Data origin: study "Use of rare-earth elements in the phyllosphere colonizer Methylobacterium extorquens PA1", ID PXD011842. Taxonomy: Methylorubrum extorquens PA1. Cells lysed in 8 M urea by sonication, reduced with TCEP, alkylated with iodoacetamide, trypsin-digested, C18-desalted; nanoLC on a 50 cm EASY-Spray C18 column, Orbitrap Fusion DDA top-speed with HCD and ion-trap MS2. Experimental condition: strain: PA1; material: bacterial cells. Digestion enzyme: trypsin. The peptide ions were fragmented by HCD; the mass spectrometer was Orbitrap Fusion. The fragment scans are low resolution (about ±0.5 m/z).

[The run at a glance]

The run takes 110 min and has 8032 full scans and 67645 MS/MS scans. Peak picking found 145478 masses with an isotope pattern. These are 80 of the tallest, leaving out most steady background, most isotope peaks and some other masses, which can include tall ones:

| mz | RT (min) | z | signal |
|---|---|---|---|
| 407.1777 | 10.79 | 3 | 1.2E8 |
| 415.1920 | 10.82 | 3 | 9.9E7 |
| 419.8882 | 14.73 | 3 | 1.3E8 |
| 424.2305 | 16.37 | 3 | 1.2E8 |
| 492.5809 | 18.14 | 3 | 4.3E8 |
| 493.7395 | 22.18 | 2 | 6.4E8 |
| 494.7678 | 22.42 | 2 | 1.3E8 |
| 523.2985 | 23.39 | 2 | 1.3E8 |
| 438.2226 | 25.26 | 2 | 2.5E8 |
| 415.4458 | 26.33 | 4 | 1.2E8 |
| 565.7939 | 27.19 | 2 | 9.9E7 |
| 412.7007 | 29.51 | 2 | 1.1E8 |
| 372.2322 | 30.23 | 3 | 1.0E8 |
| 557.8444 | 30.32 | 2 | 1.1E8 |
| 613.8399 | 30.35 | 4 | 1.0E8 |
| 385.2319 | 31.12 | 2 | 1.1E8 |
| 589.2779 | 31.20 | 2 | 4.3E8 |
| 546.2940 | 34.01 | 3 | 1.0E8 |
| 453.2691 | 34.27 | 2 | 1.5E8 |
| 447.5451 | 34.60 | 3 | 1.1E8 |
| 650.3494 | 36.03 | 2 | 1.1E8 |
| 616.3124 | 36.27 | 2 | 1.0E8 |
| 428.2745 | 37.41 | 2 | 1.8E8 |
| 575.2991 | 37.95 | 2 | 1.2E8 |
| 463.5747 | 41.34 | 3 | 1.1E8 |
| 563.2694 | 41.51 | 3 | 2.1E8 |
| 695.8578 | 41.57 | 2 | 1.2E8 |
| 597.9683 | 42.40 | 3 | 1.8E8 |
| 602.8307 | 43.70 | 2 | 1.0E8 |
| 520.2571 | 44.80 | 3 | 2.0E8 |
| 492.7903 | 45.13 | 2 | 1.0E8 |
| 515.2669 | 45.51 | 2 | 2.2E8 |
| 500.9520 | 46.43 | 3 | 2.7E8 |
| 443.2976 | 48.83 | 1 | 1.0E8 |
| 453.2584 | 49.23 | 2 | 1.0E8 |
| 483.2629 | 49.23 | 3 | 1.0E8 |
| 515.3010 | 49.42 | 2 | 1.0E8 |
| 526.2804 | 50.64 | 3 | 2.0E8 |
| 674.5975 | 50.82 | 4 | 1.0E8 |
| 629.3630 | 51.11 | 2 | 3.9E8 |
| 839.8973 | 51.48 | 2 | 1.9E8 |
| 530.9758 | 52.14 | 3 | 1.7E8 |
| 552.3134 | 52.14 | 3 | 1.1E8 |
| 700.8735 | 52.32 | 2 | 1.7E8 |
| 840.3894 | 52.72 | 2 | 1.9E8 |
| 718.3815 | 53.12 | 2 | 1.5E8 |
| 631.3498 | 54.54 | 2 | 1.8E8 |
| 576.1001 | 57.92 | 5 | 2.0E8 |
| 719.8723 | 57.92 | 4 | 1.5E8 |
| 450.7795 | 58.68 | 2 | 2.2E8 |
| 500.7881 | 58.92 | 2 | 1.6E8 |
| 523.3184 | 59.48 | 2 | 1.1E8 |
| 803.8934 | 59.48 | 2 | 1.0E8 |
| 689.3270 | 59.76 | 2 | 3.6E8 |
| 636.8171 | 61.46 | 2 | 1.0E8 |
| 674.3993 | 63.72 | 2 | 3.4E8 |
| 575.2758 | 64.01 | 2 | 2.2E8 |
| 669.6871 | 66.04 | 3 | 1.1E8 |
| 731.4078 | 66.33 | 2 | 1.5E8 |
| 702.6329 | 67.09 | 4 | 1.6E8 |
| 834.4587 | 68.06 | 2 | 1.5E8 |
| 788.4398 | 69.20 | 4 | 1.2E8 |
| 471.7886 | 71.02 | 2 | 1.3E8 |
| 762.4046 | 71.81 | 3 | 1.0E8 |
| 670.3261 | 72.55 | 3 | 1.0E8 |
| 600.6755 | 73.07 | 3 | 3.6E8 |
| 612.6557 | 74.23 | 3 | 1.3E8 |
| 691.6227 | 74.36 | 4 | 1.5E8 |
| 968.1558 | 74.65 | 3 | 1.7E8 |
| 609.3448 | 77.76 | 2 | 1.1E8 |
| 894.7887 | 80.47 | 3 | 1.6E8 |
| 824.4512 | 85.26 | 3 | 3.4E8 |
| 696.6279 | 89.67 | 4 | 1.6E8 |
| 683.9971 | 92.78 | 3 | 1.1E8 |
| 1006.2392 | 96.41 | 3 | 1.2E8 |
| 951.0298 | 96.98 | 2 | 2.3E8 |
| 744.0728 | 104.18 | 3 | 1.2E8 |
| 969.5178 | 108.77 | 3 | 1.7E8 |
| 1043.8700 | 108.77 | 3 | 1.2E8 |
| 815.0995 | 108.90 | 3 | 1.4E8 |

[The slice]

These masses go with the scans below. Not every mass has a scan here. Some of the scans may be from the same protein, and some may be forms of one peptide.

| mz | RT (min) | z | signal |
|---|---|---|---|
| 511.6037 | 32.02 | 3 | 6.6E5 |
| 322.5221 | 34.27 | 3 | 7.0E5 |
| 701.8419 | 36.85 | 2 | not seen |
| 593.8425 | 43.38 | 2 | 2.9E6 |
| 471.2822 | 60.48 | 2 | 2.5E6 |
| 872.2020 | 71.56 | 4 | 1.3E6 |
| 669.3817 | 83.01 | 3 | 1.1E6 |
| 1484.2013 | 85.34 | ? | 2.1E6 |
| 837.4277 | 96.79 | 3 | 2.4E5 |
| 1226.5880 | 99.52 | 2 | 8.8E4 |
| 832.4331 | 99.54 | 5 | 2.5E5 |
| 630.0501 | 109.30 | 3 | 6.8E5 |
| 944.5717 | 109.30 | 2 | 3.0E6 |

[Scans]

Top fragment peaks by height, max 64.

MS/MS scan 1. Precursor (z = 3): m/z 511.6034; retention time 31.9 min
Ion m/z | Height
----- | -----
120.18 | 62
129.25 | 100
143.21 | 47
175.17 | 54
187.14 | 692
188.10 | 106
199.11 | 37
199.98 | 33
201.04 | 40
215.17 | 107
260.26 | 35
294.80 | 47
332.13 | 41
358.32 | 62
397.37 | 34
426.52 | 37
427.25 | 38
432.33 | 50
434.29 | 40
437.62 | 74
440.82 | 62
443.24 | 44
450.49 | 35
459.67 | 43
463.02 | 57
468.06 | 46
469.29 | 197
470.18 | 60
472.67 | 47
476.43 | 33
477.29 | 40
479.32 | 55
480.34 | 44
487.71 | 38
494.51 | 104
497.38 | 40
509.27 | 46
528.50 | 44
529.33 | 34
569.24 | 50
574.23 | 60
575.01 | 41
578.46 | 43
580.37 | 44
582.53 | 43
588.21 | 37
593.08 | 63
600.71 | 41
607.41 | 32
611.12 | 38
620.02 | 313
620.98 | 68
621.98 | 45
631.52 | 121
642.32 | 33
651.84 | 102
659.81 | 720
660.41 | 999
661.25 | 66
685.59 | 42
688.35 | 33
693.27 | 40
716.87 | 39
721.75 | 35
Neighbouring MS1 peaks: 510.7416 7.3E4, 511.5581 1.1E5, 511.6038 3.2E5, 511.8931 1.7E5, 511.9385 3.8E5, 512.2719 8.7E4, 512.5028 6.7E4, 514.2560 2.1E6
Possible sequences: {"TLGNC[Carbamidomethyl]LSQNTLRR": "high"}
Identified fragments:
  494.51 y8++
  631.52 y10++ +NC[Carbamidomethyl]
  215.17 b2+ +TL
  187.14 a2+
  659.81 y5+ or y11++

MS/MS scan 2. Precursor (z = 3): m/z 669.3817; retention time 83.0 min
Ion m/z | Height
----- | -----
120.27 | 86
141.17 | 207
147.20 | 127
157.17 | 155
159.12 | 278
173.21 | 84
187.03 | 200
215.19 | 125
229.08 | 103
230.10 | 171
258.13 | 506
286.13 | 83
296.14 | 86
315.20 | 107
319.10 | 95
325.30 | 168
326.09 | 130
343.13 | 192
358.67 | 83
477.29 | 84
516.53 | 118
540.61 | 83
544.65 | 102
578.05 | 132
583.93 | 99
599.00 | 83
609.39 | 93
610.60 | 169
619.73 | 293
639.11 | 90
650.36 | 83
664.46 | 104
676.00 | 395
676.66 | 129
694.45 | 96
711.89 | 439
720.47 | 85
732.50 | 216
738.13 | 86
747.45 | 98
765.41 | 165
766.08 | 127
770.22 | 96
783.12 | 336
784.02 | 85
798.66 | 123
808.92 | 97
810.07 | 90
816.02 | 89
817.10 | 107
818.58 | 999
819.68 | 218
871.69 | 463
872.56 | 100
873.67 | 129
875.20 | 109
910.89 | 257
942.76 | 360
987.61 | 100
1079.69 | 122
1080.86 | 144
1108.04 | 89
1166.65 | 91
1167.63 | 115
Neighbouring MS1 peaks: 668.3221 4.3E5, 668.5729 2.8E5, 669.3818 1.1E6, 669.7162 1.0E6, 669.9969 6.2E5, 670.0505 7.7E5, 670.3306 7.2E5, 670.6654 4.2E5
Possible sequences: {"ADALATLLASHAPLTLQATK": "high"}
Identified fragments:
  147.20 y1+ +K
  319.10 y3+ +AT
  871.69 y8+
  942.76 y9+ +A
  1079.69 y10+ +H
  540.61 y10++
  1166.65 y11+ +S
  619.73 y12++ +A
  676.00 y13++ +L
  732.50 y14++ +L
  783.12 y15++ +T
  818.58 y16++ +A
  875.20 y17++ +L
  910.89 y18++ +A
  187.03 b2+ +AD
  258.13 b3+ +A
  159.12 a2+
  230.10 a3+ or y2-H2O+
  583.93 y11++ or y17+++
  872.56 y8+ isotope

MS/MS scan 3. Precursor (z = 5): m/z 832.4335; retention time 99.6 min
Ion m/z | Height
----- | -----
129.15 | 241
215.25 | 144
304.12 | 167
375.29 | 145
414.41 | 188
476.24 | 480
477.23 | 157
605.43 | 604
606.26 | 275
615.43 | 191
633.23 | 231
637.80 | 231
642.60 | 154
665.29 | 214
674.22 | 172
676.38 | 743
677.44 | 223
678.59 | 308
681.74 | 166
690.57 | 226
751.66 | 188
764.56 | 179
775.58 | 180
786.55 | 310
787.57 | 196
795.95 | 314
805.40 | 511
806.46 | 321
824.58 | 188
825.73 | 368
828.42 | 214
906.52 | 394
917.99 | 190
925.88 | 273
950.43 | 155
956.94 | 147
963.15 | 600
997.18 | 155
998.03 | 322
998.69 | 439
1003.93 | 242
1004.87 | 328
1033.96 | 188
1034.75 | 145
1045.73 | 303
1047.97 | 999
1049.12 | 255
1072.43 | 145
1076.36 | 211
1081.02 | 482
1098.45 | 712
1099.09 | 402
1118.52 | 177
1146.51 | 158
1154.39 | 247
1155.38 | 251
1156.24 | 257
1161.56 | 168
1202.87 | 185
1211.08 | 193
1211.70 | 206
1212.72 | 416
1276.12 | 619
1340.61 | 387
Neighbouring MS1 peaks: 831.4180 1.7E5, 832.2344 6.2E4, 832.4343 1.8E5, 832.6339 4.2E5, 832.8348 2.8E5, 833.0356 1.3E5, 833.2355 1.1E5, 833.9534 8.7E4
Possible sequences: {"RPVILVVEDEPDERYLAAELLEEKGFEVIEAETAER at M+1": "high"}
Identified fragments:
  304.12 y2+ +ER
  375.29 y3+ +A
  476.24 y4+ +T
  605.43 y5+ +E
  676.38 y6+ +A
  805.40 y7+ +E
  1146.51 y10+ +EVI
  678.59 b6+
  906.52 b8+ +VE
  824.58 b14++
  998.03 b17++ +YLA
  1033.96 b18++ +A
  1098.45 b19++ +E
  1211.08 b21++ +LL
  1276.12 b22++ +E
  1340.61 b23++ +E
  1004.87 b26+++ +KGF
  1047.97 b27+++ +E
  1081.02 b28+++ +V
  1118.52 b29+++ +I
  1161.56 b30+++ +E
  129.15 a1+
  477.23 y4+ isotope
  606.26 y5+ isotope
  677.44 y6+ isotope
  806.46 y7+ isotope

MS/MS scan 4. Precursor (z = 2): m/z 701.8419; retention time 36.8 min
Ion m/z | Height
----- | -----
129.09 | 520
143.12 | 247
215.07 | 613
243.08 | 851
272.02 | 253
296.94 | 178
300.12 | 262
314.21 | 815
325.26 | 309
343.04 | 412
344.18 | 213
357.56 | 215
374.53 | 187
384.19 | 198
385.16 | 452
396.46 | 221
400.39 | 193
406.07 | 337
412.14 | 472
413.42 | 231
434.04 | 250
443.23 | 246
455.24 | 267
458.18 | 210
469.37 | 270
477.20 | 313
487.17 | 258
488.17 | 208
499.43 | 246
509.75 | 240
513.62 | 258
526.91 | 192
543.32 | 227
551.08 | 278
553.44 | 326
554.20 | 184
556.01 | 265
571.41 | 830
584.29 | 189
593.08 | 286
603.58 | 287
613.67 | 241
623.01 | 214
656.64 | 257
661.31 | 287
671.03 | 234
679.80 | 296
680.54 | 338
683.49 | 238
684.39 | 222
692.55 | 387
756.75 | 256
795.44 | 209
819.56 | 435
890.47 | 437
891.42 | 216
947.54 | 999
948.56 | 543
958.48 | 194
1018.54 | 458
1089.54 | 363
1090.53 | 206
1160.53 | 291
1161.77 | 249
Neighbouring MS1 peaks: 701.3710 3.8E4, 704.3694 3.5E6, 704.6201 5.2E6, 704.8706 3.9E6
Possible sequences: {"IEAAAGANDLAAC[Carbamidomethyl]R": "high"}
Identified fragments:
  406.07 y3+ +AC[Carbamidomethyl]R
  477.20 y4+ +A
  819.56 y7+ +NDL
  890.47 y8+ +A
  947.54 y9+ +G
  1018.54 y10+ +A
  509.75 y10++
  1089.54 y11+ +A
  1160.53 y12+ +A
  243.08 b2+ +IE
  314.21 b3+ +A
  385.16 b4+ +A
  584.29 b7+ +AGA
  795.44 b9-H2O+
  215.07 a2+
  692.55 prec-H2O++
  891.42 y8+ isotope
  948.56 y9+ isotope
  1090.53 y11+ isotope

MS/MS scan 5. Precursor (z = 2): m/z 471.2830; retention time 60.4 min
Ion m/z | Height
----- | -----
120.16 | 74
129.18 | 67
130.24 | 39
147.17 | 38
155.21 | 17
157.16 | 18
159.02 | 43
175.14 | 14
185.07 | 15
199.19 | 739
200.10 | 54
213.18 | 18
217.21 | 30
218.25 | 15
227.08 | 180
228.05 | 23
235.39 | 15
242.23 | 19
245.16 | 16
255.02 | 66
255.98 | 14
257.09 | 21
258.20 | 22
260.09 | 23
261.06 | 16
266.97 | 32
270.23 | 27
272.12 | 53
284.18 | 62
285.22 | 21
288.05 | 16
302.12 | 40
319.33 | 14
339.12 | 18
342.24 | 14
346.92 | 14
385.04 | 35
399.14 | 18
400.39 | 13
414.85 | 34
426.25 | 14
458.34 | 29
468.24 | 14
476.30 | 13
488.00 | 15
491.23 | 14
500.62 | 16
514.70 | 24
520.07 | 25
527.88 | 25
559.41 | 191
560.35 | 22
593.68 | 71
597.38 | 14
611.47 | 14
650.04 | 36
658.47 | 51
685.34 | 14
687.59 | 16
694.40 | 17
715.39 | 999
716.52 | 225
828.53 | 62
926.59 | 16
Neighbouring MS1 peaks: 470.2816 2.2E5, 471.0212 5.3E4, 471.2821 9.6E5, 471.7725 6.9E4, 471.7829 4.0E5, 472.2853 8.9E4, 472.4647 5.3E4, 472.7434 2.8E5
Possible sequences: {"IIGVTWPR": "high"}
Identified fragments:
  272.12 y2+ +PR
  458.34 y3+ +W
  559.41 y4+ +T
  658.47 y5+ +V
  715.39 y6+ +G
  828.53 y7+ +I
  414.85 y7++
  227.08 b2+ +II
  284.18 b3+ +G
  199.19 a2+
  159.02 immonium W
  560.35 y4+ isotope
  716.52 y6+ isotope

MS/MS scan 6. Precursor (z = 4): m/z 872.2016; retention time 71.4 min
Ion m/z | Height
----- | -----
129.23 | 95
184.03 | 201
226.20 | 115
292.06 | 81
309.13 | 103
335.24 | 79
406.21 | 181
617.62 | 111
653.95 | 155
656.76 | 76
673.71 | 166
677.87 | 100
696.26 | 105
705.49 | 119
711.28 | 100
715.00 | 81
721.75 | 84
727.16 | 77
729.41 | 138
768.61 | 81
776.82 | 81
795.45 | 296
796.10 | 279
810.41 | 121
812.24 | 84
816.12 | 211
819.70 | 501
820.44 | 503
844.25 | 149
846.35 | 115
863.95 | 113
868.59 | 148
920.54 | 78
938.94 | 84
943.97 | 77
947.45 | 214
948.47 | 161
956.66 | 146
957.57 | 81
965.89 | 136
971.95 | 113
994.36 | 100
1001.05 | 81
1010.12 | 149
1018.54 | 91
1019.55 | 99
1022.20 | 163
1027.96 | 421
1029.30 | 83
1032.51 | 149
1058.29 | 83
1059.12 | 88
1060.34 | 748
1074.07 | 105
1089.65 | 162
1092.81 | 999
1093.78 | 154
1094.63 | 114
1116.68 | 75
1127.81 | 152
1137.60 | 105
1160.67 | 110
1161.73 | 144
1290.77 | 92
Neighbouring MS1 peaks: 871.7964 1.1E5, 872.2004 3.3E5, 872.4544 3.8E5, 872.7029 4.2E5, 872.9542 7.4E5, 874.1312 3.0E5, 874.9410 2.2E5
Against scan 4, the neutral mass is about 2083.11 Da heavier. The peaks in common include scan 4's y9+, y10+, y11+ and y12+.
Possible sequences: {"NPPPPAPPAPAPKPDPATIEKIEAAAGANDLAAC[Carbamidomethyl]R": "fairly high"}
Identified fragments:
  335.24 y2+ +C[Carbamidomethyl]R
  705.49 y6+
  947.45 y9+ +GAN
  1018.54 y10+ +A
  1089.65 y11+ +A
  1160.67 y12+ +A
  1127.81 y22++
  1060.34 y32+++
  309.13 b3+ +NPP
  184.03 a2+
  406.21 y3+ or b4+
  1027.96 b32+++ or y31+++
  948.47 y9+ isotope

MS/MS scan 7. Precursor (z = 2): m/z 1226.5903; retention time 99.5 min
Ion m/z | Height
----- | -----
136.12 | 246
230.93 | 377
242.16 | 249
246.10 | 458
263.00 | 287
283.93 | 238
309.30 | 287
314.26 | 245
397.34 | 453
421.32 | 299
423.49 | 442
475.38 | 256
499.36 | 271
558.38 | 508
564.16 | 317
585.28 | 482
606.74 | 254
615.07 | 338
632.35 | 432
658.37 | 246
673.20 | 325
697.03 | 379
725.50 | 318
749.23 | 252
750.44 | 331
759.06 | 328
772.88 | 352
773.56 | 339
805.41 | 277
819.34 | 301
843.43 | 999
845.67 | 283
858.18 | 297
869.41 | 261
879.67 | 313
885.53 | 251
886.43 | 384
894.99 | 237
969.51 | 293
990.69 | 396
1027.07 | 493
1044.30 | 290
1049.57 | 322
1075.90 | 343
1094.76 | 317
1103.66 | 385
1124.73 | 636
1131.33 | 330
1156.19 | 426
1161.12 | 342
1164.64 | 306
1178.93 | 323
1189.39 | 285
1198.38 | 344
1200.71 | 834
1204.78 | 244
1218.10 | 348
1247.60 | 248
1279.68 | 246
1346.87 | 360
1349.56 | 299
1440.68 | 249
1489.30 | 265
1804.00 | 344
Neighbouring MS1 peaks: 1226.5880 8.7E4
Possible sequences: {"MNADAETASTDELLFAVDAAGIAR": "fairly high"}
Identified fragments:
  558.38 y6+
  843.43 y9+ +AVD
  990.69 y10+ +F
  1103.66 y11+ +L
  1161.12 y23++
  632.35 b6+
  1349.56 b13+
  475.38 a5+
  246.10 y2+ or b2+
  673.20 y7+ or y13++

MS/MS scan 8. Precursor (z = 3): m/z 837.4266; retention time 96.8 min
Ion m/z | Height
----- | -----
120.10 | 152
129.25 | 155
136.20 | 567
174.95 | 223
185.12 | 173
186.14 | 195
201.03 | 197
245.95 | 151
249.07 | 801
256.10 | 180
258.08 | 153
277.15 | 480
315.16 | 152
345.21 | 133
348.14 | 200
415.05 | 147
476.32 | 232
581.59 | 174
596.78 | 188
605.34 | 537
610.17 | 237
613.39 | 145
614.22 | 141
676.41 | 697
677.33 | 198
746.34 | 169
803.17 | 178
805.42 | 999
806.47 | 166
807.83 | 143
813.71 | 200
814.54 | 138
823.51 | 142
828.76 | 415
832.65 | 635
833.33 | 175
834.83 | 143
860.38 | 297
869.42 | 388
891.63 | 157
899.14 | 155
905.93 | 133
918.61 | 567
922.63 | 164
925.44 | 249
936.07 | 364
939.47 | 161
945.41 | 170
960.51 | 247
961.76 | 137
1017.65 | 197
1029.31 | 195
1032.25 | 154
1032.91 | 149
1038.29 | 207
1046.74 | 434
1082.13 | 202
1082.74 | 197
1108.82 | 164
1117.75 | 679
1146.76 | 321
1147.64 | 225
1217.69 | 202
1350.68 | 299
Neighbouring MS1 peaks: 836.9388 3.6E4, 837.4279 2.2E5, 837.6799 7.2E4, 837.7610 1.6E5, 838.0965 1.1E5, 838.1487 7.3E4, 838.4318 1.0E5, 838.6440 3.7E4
Possible sequences: {"YLAAELLEEKGFEVIEAETAER": "high"}
Identified fragments:
  476.32 y4+
  605.34 y5+ +E
  676.41 y6+ +A
  805.42 y7+ +E
  1017.65 y9+ +VI
  1146.76 y10+ +E
  1350.68 y12+ +GF
  925.44 y16++
  1046.74 y18++ +EL
  1082.13 y19++ +A
  1117.75 y20++ +A
  277.15 b2+ +YL
  348.14 b3+ +A
  1217.69 b11+
  249.07 a2+
  120.10 immonium F
  136.20 immonium Y
  677.33 y6+ isotope
  806.47 y7+ isotope
  1147.64 y10+ isotope

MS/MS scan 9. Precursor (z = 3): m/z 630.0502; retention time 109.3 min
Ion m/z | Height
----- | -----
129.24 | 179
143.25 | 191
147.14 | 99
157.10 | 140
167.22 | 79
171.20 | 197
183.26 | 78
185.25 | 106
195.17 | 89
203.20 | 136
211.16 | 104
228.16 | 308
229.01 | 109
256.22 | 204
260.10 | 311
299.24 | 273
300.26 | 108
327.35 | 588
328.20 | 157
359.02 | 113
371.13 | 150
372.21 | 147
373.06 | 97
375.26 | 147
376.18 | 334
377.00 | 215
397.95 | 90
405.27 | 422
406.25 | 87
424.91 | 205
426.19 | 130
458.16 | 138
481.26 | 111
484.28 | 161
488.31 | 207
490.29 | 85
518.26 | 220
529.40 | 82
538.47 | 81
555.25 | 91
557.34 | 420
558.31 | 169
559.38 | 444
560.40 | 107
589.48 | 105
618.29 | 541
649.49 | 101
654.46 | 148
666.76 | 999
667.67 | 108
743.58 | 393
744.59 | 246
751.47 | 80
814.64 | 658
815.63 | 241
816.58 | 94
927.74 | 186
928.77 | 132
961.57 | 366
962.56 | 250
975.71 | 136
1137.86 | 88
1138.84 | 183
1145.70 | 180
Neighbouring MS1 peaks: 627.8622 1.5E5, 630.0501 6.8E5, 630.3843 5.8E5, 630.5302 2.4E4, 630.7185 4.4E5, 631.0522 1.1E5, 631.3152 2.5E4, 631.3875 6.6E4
Possible sequences: {"VAGVVMPPPLLALAALDLK": "high"}
Identified fragments:
  147.14 y1+ +K
  260.10 y2+ +L
  375.26 y3+ +D
  488.31 y4+ +L
  559.38 y5+ +A
  743.58 y7+ +LA
  814.64 y8+ +A
  927.74 y9+ +L
  1137.86 y11+ +PL
  618.29 y12++ +P
  666.76 y13++ +P
  171.20 b2+ +VA
  228.16 b3+ +G
  327.35 b4+ +V
  426.19 b5+ +V
  557.34 b6+ +M
  654.46 b7+ +P
  751.47 b8+ +P
  424.91 b9++ +P
  961.57 b10+ +L
  481.26 b10++
  1145.70 b12+ +LA
  143.25 a2+
  299.24 a4+
  558.31 b6+ isotope
  560.40 y5+ isotope
  744.59 y7+ isotope
  815.63 y8+ isotope
  928.77 y9+ isotope
  962.56 b10+ isotope

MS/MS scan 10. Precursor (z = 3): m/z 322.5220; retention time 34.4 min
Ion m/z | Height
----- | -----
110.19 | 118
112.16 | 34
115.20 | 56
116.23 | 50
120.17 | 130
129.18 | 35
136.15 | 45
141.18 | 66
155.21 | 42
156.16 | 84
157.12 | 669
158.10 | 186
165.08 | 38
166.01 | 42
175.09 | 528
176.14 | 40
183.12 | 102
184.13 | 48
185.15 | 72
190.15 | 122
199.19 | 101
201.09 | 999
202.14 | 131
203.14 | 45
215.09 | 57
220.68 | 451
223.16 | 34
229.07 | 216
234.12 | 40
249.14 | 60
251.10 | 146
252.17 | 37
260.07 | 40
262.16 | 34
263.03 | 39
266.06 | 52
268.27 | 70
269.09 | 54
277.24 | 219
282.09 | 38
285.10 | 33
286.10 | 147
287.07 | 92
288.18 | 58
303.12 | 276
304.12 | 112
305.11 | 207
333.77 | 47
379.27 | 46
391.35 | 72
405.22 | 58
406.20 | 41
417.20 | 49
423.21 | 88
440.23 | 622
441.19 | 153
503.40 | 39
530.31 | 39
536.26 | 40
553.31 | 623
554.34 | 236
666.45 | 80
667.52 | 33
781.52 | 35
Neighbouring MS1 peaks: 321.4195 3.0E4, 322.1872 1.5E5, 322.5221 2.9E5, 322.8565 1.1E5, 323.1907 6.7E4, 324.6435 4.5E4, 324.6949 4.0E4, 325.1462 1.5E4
Possible sequences: {"ALDILHQR": "high"}
Identified fragments:
  175.09 y1+ +R
  303.12 y2+ +Q
  440.23 y3+ +H
  220.68 y3++
  553.31 y4+ +L
  277.24 y4++
  666.45 y5+ +I
  333.77 y5++
  781.52 y6+ +D
  391.35 y6++
  185.15 b2+ +AL
  286.10 y2-NH3+
  423.21 y3-NH3+
  282.09 b3-H2O+
  157.12 a2+ or y1-H2O+
  110.19 immonium H
  441.19 y3+ isotope
  554.34 y4+ isotope
  667.52 y5+ isotope

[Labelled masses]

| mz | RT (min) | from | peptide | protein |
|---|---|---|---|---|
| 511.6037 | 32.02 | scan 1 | TLGNC[Carbamidomethyl]LSQNTLRR | Enoyl-CoA hydratase/isomerase family protein (A0AAX3WGE5) |
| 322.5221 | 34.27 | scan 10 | ALDILHQR | Response regulator (A0A1S1P3W7) |
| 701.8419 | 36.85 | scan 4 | IEAAAGANDLAAC[Carbamidomethyl]R | Uncharacterized protein (A0AAX3WFX1) |
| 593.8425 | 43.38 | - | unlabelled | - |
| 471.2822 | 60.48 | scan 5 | IIGVTWPR | Response regulator (A0A1S1P3W7) |
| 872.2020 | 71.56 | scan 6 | NPPPPAPPAPAPKPDPATIEKIEAAAGANDLAAC[Carbamidomethyl]R | Uncharacterized protein (A0AAX3WFX1) |
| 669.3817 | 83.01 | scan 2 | ADALATLLASHAPLTLQATK | Enoyl-CoA hydratase/isomerase family protein (A0AAX3WGE5) |
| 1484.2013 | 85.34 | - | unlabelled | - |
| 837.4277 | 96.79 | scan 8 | YLAAELLEEKGFEVIEAETAER | Response regulator (A0A1S1P3W7) |
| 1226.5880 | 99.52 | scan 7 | MNADAETASTDELLFAVDAAGIAR | Enoyl-CoA hydratase/isomerase family protein (A0AAX3WGE5) |
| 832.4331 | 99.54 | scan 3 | RPVILVVEDEPDERYLAAELLEEKGFEVIEAETAER at M+1 | Response regulator (A0A1S1P3W7) |
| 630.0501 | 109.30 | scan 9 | VAGVVMPPPLLALAALDLK | a variant or close relative of Uncharacterized protein (A0AAX3WFX1) |
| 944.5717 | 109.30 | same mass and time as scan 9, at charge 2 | VAGVVMPPPLLALAALDLK | a variant or close relative of Uncharacterized protein (A0AAX3WFX1) |

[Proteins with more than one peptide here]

- Scans 1, 2 and 7: 3 peptides of Enoyl-CoA hydratase/isomerase family protein (KEC54_26605, A0AAX3WGE5, Methylorubrum extorquens). These scans cover residues 1-24, 146-158 and 203-222 of its 274 residues.
- Scans 3, 5, 8 and 10: 4 peptides of Response regulator (BK022_16860, A0A1S1P3W7, Methylorubrum extorquens). These scans cover residues 10-53 and 78-85 of its 134 residues.
- Scans 4, 6 and 9: 3 peptides of Uncharacterized protein (KEC54_01875, A0AAX3WFX1, Methylorubrum extorquens) or of its close relatives.